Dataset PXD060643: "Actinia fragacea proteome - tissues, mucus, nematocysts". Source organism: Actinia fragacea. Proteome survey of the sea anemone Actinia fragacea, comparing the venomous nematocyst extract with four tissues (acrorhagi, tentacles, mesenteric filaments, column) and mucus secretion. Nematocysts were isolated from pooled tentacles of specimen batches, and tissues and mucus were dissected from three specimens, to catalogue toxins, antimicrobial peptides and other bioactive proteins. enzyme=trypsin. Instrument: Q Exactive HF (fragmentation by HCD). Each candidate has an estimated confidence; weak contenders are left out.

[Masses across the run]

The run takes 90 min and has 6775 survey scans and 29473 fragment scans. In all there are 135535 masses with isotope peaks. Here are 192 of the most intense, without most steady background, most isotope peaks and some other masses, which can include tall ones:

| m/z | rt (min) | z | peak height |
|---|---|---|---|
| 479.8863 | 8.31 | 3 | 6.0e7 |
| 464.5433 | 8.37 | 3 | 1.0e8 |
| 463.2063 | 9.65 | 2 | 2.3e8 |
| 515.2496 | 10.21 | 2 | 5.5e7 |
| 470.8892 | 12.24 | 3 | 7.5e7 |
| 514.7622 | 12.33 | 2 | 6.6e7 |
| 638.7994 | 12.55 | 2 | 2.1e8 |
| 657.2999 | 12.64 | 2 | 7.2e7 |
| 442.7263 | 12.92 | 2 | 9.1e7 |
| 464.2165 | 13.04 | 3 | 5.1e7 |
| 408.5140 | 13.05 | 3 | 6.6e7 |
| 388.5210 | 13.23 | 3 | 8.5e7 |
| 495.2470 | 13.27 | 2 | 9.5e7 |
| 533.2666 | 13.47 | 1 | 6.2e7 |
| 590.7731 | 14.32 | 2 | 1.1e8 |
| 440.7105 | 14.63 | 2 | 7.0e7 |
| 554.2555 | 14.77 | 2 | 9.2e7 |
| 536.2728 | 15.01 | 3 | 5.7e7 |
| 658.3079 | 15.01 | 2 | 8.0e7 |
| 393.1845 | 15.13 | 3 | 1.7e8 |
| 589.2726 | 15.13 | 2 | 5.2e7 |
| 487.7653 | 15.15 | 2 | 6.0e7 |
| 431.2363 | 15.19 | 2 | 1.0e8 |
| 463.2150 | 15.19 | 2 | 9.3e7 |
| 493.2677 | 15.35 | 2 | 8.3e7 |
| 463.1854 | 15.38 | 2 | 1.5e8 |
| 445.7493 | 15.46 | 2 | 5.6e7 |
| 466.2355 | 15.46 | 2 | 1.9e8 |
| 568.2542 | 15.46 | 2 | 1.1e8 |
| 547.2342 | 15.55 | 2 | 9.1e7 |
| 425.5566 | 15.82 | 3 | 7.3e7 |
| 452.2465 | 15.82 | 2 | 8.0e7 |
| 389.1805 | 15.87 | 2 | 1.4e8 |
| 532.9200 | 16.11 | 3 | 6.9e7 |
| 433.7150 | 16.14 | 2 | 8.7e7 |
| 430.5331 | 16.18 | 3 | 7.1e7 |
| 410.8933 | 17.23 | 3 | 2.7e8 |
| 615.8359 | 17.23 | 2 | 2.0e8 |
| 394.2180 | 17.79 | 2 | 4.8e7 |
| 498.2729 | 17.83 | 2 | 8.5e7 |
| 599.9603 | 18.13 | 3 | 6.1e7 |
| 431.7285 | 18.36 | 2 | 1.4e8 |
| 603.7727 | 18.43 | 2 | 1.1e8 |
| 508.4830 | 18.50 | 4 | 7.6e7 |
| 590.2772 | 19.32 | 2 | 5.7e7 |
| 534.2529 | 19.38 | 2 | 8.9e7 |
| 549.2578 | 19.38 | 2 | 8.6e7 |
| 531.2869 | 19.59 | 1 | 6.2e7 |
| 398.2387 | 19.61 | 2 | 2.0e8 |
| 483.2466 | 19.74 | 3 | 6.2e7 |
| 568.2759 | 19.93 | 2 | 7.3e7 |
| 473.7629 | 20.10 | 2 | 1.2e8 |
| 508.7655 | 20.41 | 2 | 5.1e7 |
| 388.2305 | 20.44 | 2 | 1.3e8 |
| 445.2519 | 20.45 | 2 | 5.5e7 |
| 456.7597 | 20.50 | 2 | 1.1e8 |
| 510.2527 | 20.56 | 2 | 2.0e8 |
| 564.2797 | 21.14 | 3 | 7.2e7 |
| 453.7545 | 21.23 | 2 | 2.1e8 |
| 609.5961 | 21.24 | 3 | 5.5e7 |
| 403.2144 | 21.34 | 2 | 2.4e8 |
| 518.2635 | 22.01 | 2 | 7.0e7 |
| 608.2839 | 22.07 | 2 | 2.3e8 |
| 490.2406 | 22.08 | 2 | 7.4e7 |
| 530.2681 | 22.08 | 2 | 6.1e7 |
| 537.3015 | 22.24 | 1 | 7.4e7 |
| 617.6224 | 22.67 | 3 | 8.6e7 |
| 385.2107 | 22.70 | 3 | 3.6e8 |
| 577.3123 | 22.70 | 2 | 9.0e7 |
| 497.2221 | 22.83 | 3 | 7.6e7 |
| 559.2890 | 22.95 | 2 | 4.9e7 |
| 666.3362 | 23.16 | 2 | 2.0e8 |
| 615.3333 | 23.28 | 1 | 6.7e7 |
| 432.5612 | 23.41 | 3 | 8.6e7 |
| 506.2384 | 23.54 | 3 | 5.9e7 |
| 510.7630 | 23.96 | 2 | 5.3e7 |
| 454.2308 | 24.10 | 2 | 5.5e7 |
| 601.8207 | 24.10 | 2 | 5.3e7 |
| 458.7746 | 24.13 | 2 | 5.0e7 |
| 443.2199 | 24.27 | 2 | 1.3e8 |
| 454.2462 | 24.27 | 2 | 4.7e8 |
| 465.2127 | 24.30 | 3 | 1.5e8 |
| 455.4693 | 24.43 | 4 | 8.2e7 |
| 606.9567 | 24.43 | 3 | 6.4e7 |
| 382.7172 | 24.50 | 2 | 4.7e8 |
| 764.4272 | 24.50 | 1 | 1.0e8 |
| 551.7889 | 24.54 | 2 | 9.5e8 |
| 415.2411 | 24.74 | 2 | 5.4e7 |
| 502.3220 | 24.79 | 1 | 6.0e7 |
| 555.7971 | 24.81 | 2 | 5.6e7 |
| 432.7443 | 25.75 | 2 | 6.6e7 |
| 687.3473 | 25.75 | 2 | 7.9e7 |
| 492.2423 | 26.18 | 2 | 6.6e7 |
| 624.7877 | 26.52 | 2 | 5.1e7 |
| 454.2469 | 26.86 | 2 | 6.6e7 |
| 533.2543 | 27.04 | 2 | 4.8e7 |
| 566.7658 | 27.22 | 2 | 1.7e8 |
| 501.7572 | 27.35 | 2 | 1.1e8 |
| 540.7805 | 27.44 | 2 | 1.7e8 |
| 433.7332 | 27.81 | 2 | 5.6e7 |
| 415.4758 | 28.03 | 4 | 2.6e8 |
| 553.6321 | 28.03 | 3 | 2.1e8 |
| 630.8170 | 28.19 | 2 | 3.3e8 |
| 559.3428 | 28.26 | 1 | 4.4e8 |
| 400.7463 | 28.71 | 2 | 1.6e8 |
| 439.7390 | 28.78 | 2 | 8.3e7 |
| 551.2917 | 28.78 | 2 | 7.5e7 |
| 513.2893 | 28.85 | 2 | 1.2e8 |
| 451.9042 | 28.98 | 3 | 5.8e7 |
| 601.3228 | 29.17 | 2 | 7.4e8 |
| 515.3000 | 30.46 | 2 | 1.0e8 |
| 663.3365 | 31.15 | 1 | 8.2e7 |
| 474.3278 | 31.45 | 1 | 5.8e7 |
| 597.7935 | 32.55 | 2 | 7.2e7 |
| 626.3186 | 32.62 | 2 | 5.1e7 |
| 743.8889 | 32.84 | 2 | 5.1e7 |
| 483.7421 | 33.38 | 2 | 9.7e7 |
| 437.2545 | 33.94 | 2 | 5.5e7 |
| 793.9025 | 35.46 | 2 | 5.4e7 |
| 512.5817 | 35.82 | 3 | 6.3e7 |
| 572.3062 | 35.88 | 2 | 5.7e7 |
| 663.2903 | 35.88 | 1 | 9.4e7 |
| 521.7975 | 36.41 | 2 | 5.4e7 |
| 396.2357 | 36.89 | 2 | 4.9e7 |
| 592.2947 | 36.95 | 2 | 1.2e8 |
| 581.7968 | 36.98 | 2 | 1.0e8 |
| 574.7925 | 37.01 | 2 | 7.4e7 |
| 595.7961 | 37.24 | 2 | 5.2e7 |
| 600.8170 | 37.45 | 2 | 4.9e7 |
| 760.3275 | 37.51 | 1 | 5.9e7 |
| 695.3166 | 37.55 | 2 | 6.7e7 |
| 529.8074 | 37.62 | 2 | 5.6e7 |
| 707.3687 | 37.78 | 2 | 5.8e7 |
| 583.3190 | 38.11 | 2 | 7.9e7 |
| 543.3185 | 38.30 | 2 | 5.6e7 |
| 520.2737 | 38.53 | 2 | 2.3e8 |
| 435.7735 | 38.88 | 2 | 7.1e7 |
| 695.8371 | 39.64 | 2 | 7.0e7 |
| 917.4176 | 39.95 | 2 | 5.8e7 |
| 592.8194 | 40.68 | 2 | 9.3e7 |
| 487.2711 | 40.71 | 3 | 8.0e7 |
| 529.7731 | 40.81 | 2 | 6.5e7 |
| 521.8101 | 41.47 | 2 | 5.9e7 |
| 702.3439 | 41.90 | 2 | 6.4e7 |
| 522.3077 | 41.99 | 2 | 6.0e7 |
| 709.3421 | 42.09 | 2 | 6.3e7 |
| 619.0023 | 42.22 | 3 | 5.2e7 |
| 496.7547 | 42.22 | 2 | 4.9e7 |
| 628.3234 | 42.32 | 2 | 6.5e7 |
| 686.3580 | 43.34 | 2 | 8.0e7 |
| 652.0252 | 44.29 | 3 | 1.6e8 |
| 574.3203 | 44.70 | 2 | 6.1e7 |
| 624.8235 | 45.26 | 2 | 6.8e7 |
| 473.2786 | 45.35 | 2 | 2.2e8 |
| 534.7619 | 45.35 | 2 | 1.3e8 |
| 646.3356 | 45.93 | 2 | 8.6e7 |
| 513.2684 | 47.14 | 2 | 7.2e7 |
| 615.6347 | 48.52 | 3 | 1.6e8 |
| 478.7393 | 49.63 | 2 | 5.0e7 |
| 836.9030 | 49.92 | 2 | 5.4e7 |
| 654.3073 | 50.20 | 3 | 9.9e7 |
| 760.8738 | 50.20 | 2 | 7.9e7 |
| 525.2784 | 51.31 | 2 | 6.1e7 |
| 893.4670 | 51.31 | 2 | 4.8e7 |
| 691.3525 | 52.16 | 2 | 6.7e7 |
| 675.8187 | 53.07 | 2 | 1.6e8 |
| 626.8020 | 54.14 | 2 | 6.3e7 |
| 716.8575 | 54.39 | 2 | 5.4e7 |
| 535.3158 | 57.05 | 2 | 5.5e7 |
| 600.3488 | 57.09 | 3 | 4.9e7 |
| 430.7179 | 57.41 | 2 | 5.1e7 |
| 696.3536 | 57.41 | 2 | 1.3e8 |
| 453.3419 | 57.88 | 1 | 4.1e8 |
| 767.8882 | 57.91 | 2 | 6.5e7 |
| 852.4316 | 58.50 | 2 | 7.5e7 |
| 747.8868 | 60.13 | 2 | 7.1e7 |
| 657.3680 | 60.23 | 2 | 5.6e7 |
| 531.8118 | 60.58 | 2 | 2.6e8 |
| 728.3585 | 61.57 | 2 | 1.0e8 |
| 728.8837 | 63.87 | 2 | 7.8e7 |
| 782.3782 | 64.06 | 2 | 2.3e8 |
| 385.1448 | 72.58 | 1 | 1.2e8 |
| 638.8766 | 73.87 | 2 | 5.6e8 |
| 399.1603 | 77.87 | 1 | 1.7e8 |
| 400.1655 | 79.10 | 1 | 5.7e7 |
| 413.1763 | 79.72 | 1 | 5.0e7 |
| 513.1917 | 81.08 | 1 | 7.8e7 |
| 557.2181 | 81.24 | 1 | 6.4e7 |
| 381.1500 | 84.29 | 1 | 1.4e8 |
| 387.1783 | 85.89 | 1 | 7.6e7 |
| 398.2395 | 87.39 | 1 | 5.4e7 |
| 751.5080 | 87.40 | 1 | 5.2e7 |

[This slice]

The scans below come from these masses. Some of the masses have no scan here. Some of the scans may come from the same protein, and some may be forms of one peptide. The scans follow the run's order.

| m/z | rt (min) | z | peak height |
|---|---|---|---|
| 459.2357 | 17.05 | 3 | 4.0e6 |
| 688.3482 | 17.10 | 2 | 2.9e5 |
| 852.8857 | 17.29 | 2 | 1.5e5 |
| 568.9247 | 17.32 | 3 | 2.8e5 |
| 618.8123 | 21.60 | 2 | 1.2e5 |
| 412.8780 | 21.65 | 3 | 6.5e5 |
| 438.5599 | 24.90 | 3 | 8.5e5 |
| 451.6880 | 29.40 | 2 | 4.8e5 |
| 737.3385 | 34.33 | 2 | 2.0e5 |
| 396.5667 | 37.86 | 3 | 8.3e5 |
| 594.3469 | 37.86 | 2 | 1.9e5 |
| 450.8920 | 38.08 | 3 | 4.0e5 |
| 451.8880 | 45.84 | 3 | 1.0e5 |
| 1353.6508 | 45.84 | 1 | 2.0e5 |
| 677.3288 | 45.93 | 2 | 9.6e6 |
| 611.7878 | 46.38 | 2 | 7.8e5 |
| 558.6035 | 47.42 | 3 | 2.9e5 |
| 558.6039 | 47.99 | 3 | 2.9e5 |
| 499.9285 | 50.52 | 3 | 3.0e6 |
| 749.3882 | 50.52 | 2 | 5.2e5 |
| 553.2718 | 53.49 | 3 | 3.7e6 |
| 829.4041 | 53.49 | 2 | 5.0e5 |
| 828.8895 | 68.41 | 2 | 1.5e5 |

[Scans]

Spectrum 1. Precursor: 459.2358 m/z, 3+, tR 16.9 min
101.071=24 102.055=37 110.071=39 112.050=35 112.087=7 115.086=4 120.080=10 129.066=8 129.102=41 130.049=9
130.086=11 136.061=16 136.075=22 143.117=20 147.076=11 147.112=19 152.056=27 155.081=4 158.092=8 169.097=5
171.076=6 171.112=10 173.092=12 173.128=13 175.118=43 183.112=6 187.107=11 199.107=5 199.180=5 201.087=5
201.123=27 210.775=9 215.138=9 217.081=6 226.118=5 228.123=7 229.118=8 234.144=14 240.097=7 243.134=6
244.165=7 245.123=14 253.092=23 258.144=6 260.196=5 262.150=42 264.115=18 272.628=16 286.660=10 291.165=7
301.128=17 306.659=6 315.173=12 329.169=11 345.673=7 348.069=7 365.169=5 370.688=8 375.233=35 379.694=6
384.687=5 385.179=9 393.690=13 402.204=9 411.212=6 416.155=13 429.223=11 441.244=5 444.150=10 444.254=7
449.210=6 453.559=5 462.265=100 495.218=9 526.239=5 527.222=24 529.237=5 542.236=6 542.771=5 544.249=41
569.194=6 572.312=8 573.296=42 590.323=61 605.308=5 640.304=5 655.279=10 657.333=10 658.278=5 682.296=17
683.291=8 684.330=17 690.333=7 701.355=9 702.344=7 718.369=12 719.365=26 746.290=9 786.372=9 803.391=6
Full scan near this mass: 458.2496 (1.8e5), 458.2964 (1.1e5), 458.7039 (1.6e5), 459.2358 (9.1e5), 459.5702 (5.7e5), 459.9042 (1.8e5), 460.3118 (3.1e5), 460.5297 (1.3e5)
Rank 1: KYHDLEQSLSR
Estimated confidence: secure, 99%
Other candidates: none
Fragment assignments:
101.07,immonium Q
102.06,immonium E
110.07,immonium H
112.09,immonium R-NH3
136.08,immonium Y
158.09,y1-NH3
173.13,internal SL-CO
175.12,y1
183.11,internal SL-H2O
201.12,internal SL
215.14,internal LE-CO
229.12,internal DL
243.13,internal LE
245.12,y2-NH3
253.09,internal HD
262.15,y2
264.12,b4-NH3^2
272.63,b4^2
286.66,y5-H2O^2
301.13,internal YH
329.17,b5^2
375.23,y3
384.69,b6-H2O^2
385.18,b6-NH3^2
393.69,b6^2
411.21,b3-H2O
416.16,internal YHD
429.22,b3
444.25,y4-H2O
449.21,b7-NH3^2
453.56,prec-NH3^3
462.27,y4
495.22,internal HDLE
526.24,b4-H2O
527.22,b4-NH3
529.24,internal YHDL
542.77,y9^2
544.25,b4
572.31,y5-H2O
573.30,y5-NH3
590.32,y5
640.30,b5-NH3
657.33,b5
701.36,y6-H2O
702.34,y6-NH3
719.37,y6
786.37,b6

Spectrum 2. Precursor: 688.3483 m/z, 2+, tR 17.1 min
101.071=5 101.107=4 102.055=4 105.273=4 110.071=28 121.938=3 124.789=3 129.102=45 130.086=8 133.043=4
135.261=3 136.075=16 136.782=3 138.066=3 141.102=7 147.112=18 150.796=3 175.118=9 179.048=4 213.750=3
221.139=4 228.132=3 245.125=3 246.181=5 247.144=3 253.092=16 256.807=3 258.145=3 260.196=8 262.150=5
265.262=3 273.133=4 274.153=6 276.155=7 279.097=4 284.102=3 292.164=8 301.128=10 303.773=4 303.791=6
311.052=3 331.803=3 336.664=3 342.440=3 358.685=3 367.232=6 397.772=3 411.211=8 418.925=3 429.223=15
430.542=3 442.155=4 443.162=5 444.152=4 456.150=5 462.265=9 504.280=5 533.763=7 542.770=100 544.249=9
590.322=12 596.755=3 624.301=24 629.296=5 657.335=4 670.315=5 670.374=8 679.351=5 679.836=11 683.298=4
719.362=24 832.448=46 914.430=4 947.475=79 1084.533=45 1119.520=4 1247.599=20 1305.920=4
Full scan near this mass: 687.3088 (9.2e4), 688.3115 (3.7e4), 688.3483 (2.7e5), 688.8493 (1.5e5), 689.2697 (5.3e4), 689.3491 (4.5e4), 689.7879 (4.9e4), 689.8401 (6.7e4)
The same neutral mass as scan 1, in a different charge state and at about the same time. Shared peaks include that scan's b4, b5, y1, y2, y4, y5, y6 and y9^2.
Rank 1: KYHDLEQSLSR
Estimated confidence: secure, 99%
Other candidates: none
Fragment assignments:
101.07,immonium Q
101.11,a1
102.06,immonium E
110.07,immonium H
136.08,immonium Y
175.12,y1
245.13,y2-NH3
253.09,internal HD
262.15,y2
273.13,internal YH-CO
274.15,b2-H2O
292.16,b2
301.13,internal YH
411.21,b3-H2O
429.22,b3
462.27,y4
533.76,y9-H2O^2
542.77,y9^2
544.25,b4
590.32,y5
624.30,y10^2
657.34,b5
679.84,prec-NH3^2
719.36,y6
832.45,y7
914.43,b7
947.48,y8
1084.53,y9
1247.60,y10

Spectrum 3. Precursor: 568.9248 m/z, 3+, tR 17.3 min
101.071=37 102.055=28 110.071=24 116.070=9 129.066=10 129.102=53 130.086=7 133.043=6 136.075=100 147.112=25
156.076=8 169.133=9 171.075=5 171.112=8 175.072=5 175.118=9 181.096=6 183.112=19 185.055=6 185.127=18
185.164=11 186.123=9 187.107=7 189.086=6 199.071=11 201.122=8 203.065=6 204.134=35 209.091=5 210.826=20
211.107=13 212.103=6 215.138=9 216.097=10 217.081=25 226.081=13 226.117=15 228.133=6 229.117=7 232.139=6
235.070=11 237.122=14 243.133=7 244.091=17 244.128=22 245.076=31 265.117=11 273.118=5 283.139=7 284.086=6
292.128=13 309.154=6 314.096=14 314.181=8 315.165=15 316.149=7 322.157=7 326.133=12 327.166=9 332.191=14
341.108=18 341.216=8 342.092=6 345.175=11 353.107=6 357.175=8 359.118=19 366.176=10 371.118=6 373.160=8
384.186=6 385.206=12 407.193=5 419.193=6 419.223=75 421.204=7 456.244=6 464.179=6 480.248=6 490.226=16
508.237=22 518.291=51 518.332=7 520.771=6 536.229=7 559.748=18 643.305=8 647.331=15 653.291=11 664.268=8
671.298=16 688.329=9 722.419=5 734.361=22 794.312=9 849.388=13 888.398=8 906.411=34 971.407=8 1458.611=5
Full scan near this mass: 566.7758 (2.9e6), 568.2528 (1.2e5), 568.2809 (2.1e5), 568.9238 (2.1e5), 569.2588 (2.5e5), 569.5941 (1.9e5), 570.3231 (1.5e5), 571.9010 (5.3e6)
Rank 1: DKTYYQGDSEVSQGK
Estimated confidence: secure, 99%
Other candidates: none
Fragment assignments:
101.07,immonium Q
102.06,immonium E
129.10,y1-H2O
130.09,y1-NH3
136.08,immonium Y
147.11,y1
186.12,y2-H2O
187.11,y2-NH3
204.13,y2
226.12,b2-H2O
244.13,b2
273.12,internal SQG
314.18,y3-H2O
315.17,y3-NH3
316.15,internal SEV
327.17,b3-H2O
332.19,y3
345.18,b3
419.22,y4
464.18,internal YQGD
490.23,b4-H2O
508.24,b4
518.29,y5
643.31,a5
647.33,y6
653.29,b5-H2O
671.30,b5
734.36,y7
849.39,y8
888.40,y9-H2O
906.41,y9
971.41,b8

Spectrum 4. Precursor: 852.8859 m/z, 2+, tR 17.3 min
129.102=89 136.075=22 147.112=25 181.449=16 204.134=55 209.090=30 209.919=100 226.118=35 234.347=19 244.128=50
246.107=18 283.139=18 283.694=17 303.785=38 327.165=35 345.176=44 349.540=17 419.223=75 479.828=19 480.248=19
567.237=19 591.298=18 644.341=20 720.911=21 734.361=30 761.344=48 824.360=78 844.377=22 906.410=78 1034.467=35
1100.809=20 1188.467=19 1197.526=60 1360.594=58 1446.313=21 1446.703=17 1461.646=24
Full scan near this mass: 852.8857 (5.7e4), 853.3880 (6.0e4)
The same neutral mass as scan 3, at another charge and at about the same time. The peaks in common include that scan's b2, b3, y1, y2, y4, y7 and y9.
Rank 1: DKTYYQGDSEVSQGK
Estimated confidence: secure, 99%
Other candidates: none
Fragment assignments:
129.10,y1-H2O
136.08,immonium Y
147.11,y1
204.13,y2
226.12,b2-H2O
244.13,b2
327.17,b3-H2O
345.18,b3
419.22,y4
734.36,y7
844.38,prec-NH3^2
906.41,y9
1034.47,y10
1197.53,y11
1360.59,y12
1461.65,y13

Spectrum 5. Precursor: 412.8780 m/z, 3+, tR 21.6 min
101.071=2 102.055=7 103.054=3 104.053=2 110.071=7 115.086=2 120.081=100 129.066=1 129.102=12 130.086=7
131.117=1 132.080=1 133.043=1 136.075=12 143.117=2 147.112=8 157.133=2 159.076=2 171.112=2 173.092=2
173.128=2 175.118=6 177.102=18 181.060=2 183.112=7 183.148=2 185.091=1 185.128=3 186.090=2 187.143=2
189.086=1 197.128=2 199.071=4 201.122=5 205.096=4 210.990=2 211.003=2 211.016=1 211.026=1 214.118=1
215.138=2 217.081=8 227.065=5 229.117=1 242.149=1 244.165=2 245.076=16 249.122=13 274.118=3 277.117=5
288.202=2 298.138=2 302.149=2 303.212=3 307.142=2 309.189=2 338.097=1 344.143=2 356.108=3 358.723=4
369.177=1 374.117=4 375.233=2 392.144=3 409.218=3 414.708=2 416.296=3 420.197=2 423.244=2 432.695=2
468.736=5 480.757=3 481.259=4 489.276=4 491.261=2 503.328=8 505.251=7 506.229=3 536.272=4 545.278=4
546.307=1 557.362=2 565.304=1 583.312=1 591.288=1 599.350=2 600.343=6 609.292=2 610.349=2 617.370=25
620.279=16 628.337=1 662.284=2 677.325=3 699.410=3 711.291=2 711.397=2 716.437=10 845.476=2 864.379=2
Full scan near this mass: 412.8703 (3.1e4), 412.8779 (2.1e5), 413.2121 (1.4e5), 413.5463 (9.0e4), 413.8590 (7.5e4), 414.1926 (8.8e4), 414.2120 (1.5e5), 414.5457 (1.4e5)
Rank 1: FEDEVNSLRK
Estimated confidence: secure, 99%
Other candidates: none
Fragment assignments:
102.06,immonium E
120.08,immonium F
129.10,y1-H2O
130.09,y1-NH3
147.11,y1
173.13,internal SL-CO
183.11,internal SL-H2O
201.12,internal SL
214.12,internal VN
217.08,internal ED-CO
227.07,internal ED-H2O
229.12,internal EV
245.08,internal ED
249.12,a2
277.12,b2
303.21,y2
309.19,y5^2
344.14,internal DEV
356.11,internal EDE-H2O
358.72,y6^2
374.12,internal EDE
392.14,b3
416.30,y3
423.24,y7^2
480.76,y8^2
503.33,y4
536.27,y9-H2O^2
545.28,y9^2
600.34,y5-NH3
617.37,y5
699.41,y6-NH3
716.44,y6
845.48,y7

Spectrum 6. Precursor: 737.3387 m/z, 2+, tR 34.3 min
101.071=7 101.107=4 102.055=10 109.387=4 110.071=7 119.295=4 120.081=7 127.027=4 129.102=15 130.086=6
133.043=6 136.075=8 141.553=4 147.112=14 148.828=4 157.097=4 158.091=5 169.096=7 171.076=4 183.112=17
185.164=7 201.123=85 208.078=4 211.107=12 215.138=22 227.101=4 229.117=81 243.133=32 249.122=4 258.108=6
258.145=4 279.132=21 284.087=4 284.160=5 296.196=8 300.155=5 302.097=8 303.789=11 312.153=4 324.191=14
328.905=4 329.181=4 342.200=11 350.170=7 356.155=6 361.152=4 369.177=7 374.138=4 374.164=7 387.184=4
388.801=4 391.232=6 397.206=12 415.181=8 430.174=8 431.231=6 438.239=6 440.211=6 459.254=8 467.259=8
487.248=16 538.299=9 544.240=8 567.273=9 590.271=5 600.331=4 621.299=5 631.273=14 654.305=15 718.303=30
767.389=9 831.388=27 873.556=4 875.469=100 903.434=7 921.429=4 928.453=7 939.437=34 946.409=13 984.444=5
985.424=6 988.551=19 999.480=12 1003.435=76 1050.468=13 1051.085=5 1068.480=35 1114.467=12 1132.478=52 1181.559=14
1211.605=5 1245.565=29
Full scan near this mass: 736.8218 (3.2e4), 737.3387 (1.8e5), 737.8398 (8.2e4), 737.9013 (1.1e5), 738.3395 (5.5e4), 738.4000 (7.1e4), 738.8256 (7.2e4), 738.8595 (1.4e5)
Rank 1: EVIEGDLSSM(+15.99)SYK
Estimated confidence: secure, 99%
Other candidates: none
Fragment assignments:
101.11,immonium K
102.06,a1
129.10,y1-H2O
130.09,y1-NH3
136.08,immonium Y
147.11,y1
201.12,a2
211.11,b2-H2O
215.14,internal IE-CO
229.12,b2
243.13,internal IE
284.09,internal EGD-H2O
300.16,internal IEG
302.10,internal EGD
324.19,b3-H2O
342.20,b3
397.21,y3
415.18,internal IEGD
544.24,y4
567.27,y5-CH4SO
631.27,y5
654.31,y6-CH4SO
718.30,y6
767.39,y7-CH4SO
831.39,y7
939.44,y9-CH4SO
946.41,y8
985.42,y9-H2O
1003.44,y9
1068.48,y10-CH4SO
1114.47,y10-H2O
1132.48,y10
1181.56,y11-CH4SO
1245.57,y11

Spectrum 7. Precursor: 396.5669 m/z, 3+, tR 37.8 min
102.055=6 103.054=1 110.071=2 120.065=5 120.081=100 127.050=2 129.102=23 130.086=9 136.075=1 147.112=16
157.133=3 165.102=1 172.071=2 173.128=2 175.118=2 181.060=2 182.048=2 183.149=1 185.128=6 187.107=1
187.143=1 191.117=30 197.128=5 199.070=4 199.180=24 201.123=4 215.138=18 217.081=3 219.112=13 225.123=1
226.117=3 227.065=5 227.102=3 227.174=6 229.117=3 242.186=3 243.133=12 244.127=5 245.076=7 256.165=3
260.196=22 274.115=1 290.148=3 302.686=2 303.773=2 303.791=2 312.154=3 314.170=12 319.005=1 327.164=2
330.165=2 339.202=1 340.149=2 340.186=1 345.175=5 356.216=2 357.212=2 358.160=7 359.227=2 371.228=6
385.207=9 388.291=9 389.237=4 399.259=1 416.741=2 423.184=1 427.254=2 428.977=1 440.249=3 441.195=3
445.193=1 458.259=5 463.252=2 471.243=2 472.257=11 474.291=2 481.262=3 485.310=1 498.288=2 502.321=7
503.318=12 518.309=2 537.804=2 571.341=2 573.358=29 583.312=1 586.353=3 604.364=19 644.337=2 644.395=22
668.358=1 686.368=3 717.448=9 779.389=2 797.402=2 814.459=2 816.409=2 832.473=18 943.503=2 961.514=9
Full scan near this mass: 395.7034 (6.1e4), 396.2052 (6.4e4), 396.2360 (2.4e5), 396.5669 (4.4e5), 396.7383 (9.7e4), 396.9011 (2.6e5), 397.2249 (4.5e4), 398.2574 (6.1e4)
Rank 1: IIEDLTDKLK
Estimated confidence: secure, 99%
Other candidates: none
Fragment assignments:
102.06,immonium E
129.10,y1-H2O
130.09,y1-NH3
147.11,y1
199.18,a2
227.17,b2
242.19,y2-H2O
260.20,y2
302.69,y5^2
312.15,internal DLT-H2O
327.16,internal TDK-H2O
330.17,internal DLT
340.15,internal IED-H2O
345.18,internal TDK
356.22,b3
357.21,internal DKL
358.16,internal IED
359.23,y6^2
388.29,y3
416.74,y7^2
445.19,internal DLTD
458.26,internal LTDK
471.24,b4
472.26,y8-H2O^2
481.26,y8^2
485.31,y4-H2O
503.32,y4
537.80,y9^2
586.35,y5-H2O
604.36,y5
717.45,y6
814.46,y7-H2O
832.47,y7
943.50,y8-H2O
961.51,y8

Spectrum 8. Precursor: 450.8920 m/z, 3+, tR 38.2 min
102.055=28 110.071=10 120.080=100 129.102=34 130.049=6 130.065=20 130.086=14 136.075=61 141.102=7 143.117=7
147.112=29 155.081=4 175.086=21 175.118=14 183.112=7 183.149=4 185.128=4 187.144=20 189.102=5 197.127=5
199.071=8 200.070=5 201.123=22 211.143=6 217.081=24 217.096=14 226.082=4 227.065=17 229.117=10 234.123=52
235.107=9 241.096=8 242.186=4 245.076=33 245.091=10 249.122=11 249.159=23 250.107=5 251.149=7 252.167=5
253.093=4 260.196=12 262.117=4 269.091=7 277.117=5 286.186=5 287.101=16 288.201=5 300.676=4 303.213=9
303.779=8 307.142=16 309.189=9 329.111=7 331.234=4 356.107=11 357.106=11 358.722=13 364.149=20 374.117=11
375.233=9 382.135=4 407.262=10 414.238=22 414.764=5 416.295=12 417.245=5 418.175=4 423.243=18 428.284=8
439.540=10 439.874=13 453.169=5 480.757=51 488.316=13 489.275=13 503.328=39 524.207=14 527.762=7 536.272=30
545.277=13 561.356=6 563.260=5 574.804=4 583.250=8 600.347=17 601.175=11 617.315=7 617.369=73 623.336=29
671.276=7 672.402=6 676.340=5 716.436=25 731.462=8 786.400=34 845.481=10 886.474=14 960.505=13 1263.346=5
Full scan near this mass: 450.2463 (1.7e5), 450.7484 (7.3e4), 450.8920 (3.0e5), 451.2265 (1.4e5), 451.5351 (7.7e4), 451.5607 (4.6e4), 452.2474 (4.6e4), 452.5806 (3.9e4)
Compared with scan 5, the neutral mass is about 114.04 Da heavier. Shared peaks include scan 5's y5, y5^2, y6, y6^2, y7, y7^2, y8^2 and y9^2.
Rank 1: NFEDEVNSLRK
Estimated confidence: secure, 99%
Other candidates: none
Fragment assignments:
102.06,immonium E
120.08,immonium F
129.10,y1-H2O
130.09,y1-NH3
147.11,y1
234.12,a2
245.09,b2-NH3
252.17,y4^2
262.12,b2
286.19,y2-NH3
300.68,y5-NH3^2
303.21,y2
309.19,y5^2
356.11,internal EDE-H2O
358.72,y6^2
374.12,internal EDE
414.24,y7-H2O^2
416.30,y3
423.24,y7^2
480.76,y8^2
503.33,y4
536.27,y9-H2O^2
545.28,y9^2
600.35,y5-NH3
617.37,y5
716.44,y6
845.48,y7
960.51,y8

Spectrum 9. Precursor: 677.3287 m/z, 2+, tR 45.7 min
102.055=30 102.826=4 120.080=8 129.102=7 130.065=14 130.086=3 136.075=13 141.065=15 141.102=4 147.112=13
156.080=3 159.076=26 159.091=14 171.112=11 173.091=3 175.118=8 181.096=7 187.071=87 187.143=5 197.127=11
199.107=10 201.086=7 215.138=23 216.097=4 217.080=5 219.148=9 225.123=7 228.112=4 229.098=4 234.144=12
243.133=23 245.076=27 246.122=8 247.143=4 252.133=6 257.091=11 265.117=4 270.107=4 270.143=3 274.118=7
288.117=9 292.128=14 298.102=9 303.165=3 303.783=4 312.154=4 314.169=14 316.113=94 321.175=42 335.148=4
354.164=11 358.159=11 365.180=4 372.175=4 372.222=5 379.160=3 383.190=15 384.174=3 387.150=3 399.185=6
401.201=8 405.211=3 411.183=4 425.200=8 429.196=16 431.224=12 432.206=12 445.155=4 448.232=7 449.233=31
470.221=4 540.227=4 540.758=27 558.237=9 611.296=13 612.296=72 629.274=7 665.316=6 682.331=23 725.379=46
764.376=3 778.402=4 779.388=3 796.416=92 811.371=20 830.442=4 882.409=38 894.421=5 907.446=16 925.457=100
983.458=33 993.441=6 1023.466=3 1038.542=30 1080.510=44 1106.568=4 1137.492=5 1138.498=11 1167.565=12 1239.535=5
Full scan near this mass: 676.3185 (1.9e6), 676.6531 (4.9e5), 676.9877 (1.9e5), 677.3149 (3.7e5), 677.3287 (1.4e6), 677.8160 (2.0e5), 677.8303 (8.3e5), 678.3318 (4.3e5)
Rank 1: ADELEALYQSSK
Estimated confidence: secure, 99%
Other candidates: none
Fragment assignments:
102.06,immonium E
129.10,y1-H2O
130.09,y1-NH3
136.08,immonium Y
147.11,y1
159.08,a2
173.09,internal EA-CO
187.07,b2
201.09,internal EA
215.14,internal EL-CO
216.10,internal QS
217.08,internal DE-CO
225.12,internal EL-H2O
234.14,y2
243.13,internal EL
245.08,internal DE
288.12,a3
292.13,internal YQ
298.10,b3-H2O
303.17,y3-H2O
314.17,internal LEA
316.11,b3
321.18,y3
354.16,internal ELE-H2O
358.16,internal DEL
372.18,internal ELE
379.16,internal YQS
401.20,a4
405.21,internal LYQ
411.18,b4-H2O
429.20,b4
431.22,y4-H2O
432.21,y4-NH3
449.23,y4
540.23,b5-H2O
558.24,b5
612.30,y5
629.27,b6
725.38,y6
778.40,y7-H2O
779.39,y7-NH3
796.42,y7
907.45,y8-H2O
925.46,y8
1038.54,y9

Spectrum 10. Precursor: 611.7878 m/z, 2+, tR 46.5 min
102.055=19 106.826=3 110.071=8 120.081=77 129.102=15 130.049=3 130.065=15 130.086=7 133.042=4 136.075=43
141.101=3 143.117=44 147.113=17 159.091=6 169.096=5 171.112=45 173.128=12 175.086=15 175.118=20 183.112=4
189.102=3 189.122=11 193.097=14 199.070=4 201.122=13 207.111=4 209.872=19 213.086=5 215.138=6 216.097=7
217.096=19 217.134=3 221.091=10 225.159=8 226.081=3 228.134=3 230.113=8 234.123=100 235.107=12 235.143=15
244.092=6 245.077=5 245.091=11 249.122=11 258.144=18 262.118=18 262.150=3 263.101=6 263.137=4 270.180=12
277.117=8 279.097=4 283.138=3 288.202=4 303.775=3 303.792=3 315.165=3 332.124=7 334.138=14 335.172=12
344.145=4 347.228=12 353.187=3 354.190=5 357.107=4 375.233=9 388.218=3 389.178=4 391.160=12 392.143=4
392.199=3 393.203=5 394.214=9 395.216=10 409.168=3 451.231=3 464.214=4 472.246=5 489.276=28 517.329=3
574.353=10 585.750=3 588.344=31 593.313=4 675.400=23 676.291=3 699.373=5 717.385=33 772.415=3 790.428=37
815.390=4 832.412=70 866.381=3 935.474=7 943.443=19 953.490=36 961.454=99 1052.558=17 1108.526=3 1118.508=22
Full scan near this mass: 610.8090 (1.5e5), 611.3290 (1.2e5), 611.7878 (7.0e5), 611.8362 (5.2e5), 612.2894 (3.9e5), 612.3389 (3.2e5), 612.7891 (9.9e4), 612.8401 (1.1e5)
Relative to scan 8, the neutral mass is about 128.09 Da lighter. Recurring here: that scan's b2. Moved by the same mass: scan 8's y2 to 175.12 (y1 here), y3 to 288.20 (y2 here), y4 to 375.23 (y3 here), y5 to 489.28 (y4 here), y6 to 588.34 (y5 here).
Rank 1: NFEDEVNSLR
Estimated confidence: secure, 99%
Other candidates: none
Fragment assignments:
102.06,immonium E
120.08,immonium F
173.13,internal SL-CO
175.12,y1
183.11,internal SL-H2O
201.12,internal SL
234.12,a2
245.08,internal ED
245.09,b2-NH3
249.12,internal FE-CO
262.12,b2
277.12,internal FE
288.20,y2
315.17,internal NSL
344.15,internal DEV
375.23,y3
391.16,b3
392.14,internal FED
472.25,y4-NH3
489.28,y4
588.34,y5
699.37,y6-H2O
717.39,y6
815.39,y7-NH3
832.41,y7
943.44,y8-H2O
961.45,y8
1108.53,y9
Further peaks fit a co-eluting peptide: GIVYDTGGLSIK (2+), giving y1 147.11, b2 171.11, b3 270.18, y3 347.23, y5 517.33, y6 574.35, y7 675.40, y8 790.43, y9 953.49, y10 1052.56

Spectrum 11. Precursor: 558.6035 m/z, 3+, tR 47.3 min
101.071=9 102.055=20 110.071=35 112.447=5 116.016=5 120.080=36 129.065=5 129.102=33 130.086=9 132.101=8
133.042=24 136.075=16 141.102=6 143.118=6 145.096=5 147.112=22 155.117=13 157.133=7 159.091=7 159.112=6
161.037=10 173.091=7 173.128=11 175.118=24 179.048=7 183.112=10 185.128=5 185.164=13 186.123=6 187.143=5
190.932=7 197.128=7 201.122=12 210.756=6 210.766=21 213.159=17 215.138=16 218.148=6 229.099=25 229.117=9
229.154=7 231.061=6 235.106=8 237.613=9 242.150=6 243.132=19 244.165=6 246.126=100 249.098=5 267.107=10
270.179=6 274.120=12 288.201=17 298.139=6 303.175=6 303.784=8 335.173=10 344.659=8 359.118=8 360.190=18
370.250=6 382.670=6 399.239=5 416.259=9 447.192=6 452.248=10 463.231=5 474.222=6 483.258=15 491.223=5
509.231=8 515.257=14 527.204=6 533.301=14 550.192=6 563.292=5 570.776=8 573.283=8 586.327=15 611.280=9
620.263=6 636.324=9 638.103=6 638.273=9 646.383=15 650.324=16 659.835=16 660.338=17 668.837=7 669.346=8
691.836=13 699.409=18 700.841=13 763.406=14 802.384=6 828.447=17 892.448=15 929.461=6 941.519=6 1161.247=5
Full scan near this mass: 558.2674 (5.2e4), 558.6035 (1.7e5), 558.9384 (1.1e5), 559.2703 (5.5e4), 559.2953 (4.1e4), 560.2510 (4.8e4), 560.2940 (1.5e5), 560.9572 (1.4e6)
Rank 1: C(+57.02)IELEHELSM(+15.99)LQR
Estimated confidence: secure, 99%
Other candidates: none
Fragment assignments:
101.07,immonium Q
102.06,immonium E
110.07,immonium H
133.04,a1
175.12,y1
246.13,a2
274.12,b2
303.18,y2
382.67,b6-H2O^2
416.26,y3
447.19,b7-H2O^2
483.26,y8-CH4SO^2
509.23,internal ELEH
515.26,y8^2
563.29,y4
570.78,y9-H2O^2
586.33,y5-CH4SO
636.32,y10^2
650.32,y5
668.84,y11-CH4SO^2
691.84,y11-H2O^2
699.41,y6-CH4SO
700.84,y11^2
763.41,y6
828.45,y7-CH4SO
892.45,y7

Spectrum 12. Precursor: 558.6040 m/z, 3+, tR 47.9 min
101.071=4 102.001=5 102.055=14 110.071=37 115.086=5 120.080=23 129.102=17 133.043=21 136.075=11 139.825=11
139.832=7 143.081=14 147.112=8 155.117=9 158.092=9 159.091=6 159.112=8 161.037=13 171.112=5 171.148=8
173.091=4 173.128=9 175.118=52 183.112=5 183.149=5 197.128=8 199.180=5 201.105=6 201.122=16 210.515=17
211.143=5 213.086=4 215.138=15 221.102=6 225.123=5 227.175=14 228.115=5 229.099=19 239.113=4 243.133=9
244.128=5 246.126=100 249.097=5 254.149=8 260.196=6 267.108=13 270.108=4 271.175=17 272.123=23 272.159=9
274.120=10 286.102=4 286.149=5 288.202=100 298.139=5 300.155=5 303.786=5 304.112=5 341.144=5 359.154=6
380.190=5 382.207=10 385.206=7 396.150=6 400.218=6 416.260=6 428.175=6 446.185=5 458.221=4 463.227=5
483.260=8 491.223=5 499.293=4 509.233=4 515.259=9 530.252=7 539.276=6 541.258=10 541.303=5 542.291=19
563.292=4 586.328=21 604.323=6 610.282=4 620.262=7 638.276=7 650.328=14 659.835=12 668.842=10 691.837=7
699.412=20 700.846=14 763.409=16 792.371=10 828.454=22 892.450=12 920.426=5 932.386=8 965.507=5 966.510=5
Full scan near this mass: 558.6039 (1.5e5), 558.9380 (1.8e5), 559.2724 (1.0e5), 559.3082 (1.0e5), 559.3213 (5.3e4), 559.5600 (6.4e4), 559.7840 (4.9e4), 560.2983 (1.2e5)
Same precursor as scan 11. Recurring here: that scan's y1, y3, y4, y5, y6, y7, y8^2 and y11^2.
Rank 1: C(+57.02)IELEHELSM(+15.99)LQR
Estimated confidence: secure, 99%
Other candidates: none
Fragment assignments:
101.07,immonium Q
102.06,immonium E
110.07,immonium H
133.04,a1
158.09,y1-NH3
175.12,y1
246.13,a2
274.12,b2
286.15,y2-NH3
380.19,internal LEH
382.21,y6^2
396.15,internal EHE
416.26,y3
483.26,y8-CH4SO^2
499.29,y4-CH4SO
509.23,internal ELEH
515.26,y8^2
563.29,y4
586.33,y5-CH4SO
650.33,y5
668.84,y11-CH4SO^2
691.84,y11-H2O^2
699.41,y6-CH4SO
700.85,y11^2
763.41,y6
828.45,y7-CH4SO
892.45,y7
965.51,y8-CH4SO
966.51,y8-CH4SO isotope

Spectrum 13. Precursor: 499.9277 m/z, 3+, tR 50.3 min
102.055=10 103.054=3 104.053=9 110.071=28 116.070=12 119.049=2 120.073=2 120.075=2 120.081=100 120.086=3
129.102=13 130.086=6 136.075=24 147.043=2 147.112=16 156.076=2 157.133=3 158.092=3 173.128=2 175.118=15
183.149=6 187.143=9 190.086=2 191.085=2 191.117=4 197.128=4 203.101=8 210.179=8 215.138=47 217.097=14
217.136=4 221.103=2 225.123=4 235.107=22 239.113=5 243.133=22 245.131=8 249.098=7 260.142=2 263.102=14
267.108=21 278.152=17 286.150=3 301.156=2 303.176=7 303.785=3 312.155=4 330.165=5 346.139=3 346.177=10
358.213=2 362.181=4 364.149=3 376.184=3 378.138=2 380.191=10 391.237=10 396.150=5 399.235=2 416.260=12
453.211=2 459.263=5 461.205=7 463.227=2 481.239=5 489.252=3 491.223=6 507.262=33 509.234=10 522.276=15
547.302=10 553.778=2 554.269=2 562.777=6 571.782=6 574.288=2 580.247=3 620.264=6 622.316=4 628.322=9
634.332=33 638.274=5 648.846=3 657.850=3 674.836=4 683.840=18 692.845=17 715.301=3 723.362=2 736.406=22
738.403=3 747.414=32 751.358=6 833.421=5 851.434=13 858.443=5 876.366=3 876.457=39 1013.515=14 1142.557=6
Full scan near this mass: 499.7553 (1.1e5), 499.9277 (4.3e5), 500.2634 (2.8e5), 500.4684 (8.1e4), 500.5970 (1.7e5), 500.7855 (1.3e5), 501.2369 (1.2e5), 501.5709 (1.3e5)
Against scan 11, the neutral mass is about 176.03 Da lighter. Recurring here: scan 11's y1, y2 and y3.
Rank 1: IELEHELSMLQR
Estimated confidence: secure, 99%
Other candidates: none
Fragment assignments:
102.06,immonium E
104.05,immonium M
110.07,immonium H
158.09,y1-NH3
175.12,y1
215.14,a2
217.14,internal ML-CO
225.12,b2-H2O
239.11,internal EH-CO
243.13,b2
245.13,internal ML
249.10,internal EH-H2O
267.11,internal EH
286.15,y2-NH3
303.18,y2
312.16,internal ELS-H2O
330.17,internal ELS
362.18,internal LEH-H2O
376.18,b6^2
378.14,internal EHE-H2O
380.19,internal LEH
396.15,internal EHE
399.24,y3-NH3
416.26,y3
461.21,internal ELSM
507.26,y8^2
509.23,internal ELEH
547.30,y4
562.78,y9-H2O^2
571.78,y9^2
622.32,b5
628.32,y10^2
634.33,y5
683.84,y11-H2O^2
692.85,y11^2
723.36,a6
747.41,y6
751.36,b6
858.44,y7-H2O
876.46,y7
1013.52,y8
1142.56,y9

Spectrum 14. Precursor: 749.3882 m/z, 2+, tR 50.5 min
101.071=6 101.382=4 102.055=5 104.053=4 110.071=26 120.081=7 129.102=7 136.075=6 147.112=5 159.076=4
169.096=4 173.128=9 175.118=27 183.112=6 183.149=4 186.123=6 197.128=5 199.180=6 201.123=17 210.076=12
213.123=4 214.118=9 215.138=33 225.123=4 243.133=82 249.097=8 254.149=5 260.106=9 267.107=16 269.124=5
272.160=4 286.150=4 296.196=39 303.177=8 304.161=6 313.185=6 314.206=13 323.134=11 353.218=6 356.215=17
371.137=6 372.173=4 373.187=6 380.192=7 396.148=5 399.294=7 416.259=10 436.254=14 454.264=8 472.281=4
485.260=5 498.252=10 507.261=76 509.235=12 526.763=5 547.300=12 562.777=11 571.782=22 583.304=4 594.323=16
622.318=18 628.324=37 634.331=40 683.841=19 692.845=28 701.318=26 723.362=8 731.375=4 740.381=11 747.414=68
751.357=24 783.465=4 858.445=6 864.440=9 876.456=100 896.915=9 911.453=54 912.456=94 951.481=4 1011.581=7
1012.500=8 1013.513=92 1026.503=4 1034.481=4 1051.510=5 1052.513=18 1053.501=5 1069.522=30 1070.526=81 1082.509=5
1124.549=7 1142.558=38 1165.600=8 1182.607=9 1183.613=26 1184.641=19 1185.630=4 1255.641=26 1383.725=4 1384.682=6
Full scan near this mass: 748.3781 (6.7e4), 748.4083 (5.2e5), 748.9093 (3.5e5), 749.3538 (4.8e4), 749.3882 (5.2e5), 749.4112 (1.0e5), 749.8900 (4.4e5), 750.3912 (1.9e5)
The same neutral mass as scan 13, in a different charge state and at about the same time. Shared peaks include scan 13's y6, y7, y8, y8^2, y9, y9^2, y10^2 and y11^2.
Rank 1: IELEHELSMLQR
Estimated confidence: secure, 99%
Other candidates: none
Fragment assignments:
101.07,immonium Q
102.06,immonium E
104.05,immonium M
110.07,immonium H
173.13,internal LS-CO
175.12,y1
183.11,internal LS-H2O
201.12,internal LS
215.14,a2
225.12,b2-H2O
243.13,b2
249.10,internal EH-H2O
267.11,internal EH
286.15,y2-NH3
303.18,y2
356.22,b3
372.17,internal ELE
373.19,internal MLQ
380.19,internal LEH
396.15,internal EHE
416.26,y3
485.26,b4
498.25,y8-H2O^2
507.26,y8^2
509.24,internal ELEH
547.30,y4
562.78,y9-H2O^2
571.78,y9^2
594.32,a5
622.32,b5
628.32,y10^2
634.33,y5
683.84,y11-H2O^2
692.85,y11^2
723.36,a6
740.38,prec-H2O^2
747.41,y6
751.36,b6
858.45,y7-H2O
864.44,b7
876.46,y7
951.48,b8
1013.51,y8
1082.51,b9
1124.55,y9-H2O
1142.56,y9
1255.64,y10
1384.68,y11

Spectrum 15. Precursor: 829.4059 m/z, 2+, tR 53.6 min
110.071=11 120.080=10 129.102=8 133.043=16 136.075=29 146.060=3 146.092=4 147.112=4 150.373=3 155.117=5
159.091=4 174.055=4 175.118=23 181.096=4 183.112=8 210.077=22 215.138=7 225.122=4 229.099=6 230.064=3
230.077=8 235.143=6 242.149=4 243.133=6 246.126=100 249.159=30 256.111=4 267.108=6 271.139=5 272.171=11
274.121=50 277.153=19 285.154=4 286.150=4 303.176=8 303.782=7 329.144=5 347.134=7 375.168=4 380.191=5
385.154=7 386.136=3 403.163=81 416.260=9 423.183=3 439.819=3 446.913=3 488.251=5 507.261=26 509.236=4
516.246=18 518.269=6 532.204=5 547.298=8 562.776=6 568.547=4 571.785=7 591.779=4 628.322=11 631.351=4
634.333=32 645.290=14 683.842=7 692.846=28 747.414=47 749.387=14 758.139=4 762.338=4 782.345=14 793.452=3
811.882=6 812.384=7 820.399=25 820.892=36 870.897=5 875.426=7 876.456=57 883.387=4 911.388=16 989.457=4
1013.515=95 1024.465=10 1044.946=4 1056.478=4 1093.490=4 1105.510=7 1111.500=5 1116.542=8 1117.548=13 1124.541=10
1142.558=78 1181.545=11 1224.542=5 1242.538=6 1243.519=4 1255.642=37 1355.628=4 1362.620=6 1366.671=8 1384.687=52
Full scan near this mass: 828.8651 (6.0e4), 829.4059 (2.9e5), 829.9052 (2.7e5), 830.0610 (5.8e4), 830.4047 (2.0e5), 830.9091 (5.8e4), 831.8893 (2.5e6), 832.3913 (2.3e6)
Relative to scan 11, this peptide measures about 15.99 Da lighter. Shared peaks include that scan's b2, y1, y2 and y3. Moved by the same mass, divided by the ion's charge: scan 11's y4 to 547.30, y5 to 634.33, y6 to 747.41, y7 to 876.46, y8^2 to 507.26.
Rank 1: C(+57.02)IELEHELSMLQR
Estimated confidence: secure, 99%
Other candidates: none
Fragment assignments:
110.07,immonium H
133.04,a1
175.12,y1
215.14,internal IE-CO
225.12,internal IE-H2O
242.15,internal LQ
243.13,internal IE
246.13,a2
256.11,b2-H2O
267.11,internal EH
274.12,b2
286.15,y2-NH3
303.18,y2
375.17,a3
380.19,internal LEH
385.15,b3-H2O
403.16,b3
416.26,y3
488.25,a4
507.26,y8^2
509.24,internal ELEH
516.25,b4
547.30,y4
562.78,y9-H2O^2
571.79,y9^2
628.32,y10^2
634.33,y5
645.29,b5
683.84,y11-H2O^2
692.85,y11^2
747.41,y6
749.39,y12^2
782.35,b6
820.40,prec-H2O^2
820.89,prec-NH3^2
876.46,y7
911.39,b7
1013.52,y8
1024.47,b8
1093.49,b9-H2O
1111.50,b9
1124.54,y9-H2O
1142.56,y9
1224.54,b10-H2O
1242.54,b10
1255.64,y10
1355.63,b11
1366.67,y11-H2O
1384.69,y11
Further peaks fit a co-eluting peptide: IYVGNLSYDVEDKDLEDHFSK (3+), giving y1 147.11, b2 277.15, y4 518.27, y6 762.34, y7 875.43, y11 1362.62

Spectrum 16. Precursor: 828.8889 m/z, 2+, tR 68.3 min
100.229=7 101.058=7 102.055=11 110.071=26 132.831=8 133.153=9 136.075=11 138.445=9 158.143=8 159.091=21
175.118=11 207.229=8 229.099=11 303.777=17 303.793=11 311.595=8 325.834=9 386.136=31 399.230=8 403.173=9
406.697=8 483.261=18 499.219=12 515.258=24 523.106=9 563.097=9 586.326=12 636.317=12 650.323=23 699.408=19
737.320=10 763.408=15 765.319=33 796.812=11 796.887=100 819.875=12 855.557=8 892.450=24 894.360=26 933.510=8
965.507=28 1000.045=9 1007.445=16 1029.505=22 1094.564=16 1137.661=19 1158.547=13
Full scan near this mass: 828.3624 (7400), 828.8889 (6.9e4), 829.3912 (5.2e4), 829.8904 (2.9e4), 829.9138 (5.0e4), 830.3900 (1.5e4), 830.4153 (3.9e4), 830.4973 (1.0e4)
Compared with scan 11, this peptide measures about 17.03 Da lighter. Shared peaks include that scan's y1, y5, y6, y7, y8^2 and y10^2.
Rank 1: C(+39.99)IELEHELSM(+15.99)LQR
Estimated confidence: favoured, 70%
Other candidates: none
Fragment assignments:
102.06,immonium E
110.07,immonium H
175.12,y1
229.10,a2
386.14,b3
399.23,y3-NH3
483.26,y8-CH4SO^2
499.22,b4
515.26,y8^2
586.33,y5-CH4SO
636.32,y10^2
650.32,y5
699.41,y6-CH4SO
737.32,a6
763.41,y6
765.32,b6
796.89,prec-CH4SO^2
819.88,prec-H2O^2
892.45,y7
894.36,b7
965.51,y8-CH4SO
1007.45,b8
1029.51,y8
1158.55,y9

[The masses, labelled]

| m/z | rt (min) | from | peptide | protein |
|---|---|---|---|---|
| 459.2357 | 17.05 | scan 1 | KYHDLEQSLSR | GRIP and coiled-coil domain-containing protein 2-like (A0A6P8IJG5) |
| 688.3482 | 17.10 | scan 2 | KYHDLEQSLSR | GRIP and coiled-coil domain-containing protein 2-like (A0A6P8IJG5) |
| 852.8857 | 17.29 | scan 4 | DKTYYQGDSEVSQGK | GRIP and coiled-coil domain-containing protein 2-like (A0A6P8IJG5) |
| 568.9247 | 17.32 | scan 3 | DKTYYQGDSEVSQGK | GRIP and coiled-coil domain-containing protein 2-like (A0A6P8IJG5) |
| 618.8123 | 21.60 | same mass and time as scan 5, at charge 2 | FEDEVNSLRK | GRIP and coiled-coil domain-containing protein 2-like (A0A6P8IJG5) |
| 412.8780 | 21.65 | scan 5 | FEDEVNSLRK | GRIP and coiled-coil domain-containing protein 2-like (A0A6P8IJG5) |
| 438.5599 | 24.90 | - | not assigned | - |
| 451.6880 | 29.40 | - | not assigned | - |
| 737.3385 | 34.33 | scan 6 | EVIEGDLSSM(+15.99)SYK | GRIP and coiled-coil domain-containing protein 2-like (A0A6P8IJG5) |
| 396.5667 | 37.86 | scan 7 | IIEDLTDKLK | GRIP and coiled-coil domain-containing protein 2-like (A0A6P8IJG5) |
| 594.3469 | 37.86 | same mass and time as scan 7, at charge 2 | IIEDLTDKLK | GRIP and coiled-coil domain-containing protein 2-like (A0A6P8IJG5) |
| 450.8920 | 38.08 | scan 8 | NFEDEVNSLRK | GRIP and coiled-coil domain-containing protein 2-like (A0A6P8IJG5) |
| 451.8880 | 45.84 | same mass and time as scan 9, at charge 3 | ADELEALYQSSK | GRIP and coiled-coil domain-containing protein 2-like (A0A6P8IJG5) |
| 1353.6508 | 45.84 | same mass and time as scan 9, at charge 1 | ADELEALYQSSK | GRIP and coiled-coil domain-containing protein 2-like (A0A6P8IJG5) |
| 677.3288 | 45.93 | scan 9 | ADELEALYQSSK | GRIP and coiled-coil domain-containing protein 2-like (A0A6P8IJG5) |
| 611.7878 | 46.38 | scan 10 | NFEDEVNSLR | GRIP and coiled-coil domain-containing protein 2-like (A0A6P8IJG5) |
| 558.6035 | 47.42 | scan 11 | C(+57.02)IELEHELSM(+15.99)LQR | GRIP and coiled-coil domain-containing protein 2-like (A0A6P8IJG5) |
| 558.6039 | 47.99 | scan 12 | C(+57.02)IELEHELSM(+15.99)LQR | GRIP and coiled-coil domain-containing protein 2-like (A0A6P8IJG5) |
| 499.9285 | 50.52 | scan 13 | IELEHELSMLQR | GRIP and coiled-coil domain-containing protein 2-like (A0A6P8IJG5) |
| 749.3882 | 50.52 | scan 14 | IELEHELSMLQR | GRIP and coiled-coil domain-containing protein 2-like (A0A6P8IJG5) |
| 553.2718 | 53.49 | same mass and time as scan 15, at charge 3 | C(+57.02)IELEHELSMLQR | GRIP and coiled-coil domain-containing protein 2-like (A0A6P8IJG5) |
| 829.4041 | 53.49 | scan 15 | C(+57.02)IELEHELSMLQR | GRIP and coiled-coil domain-containing protein 2-like (A0A6P8IJG5) |
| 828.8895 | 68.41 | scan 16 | C(+39.99)IELEHELSM(+15.99)LQR (uncertain) | GRIP and coiled-coil domain-containing protein 2-like (A0A6P8IJG5), if the peptide is right |

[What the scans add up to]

- Scans 1, 2, 3, 4, 5, 6, 7, 8, 9, 10, 11, 12, 13, 14 and 15: 10 peptides of GRIP and coiled-coil domain-containing protein 2-like (LOC116301995, A0A6P8IJG5, Actinia tenebrosa). These scans cover residues 916-928, 942-956, 977-986, 1001-1011, 1070-1081 and 1112-1135 of its 2836 residues. Scan 16 may belong here too.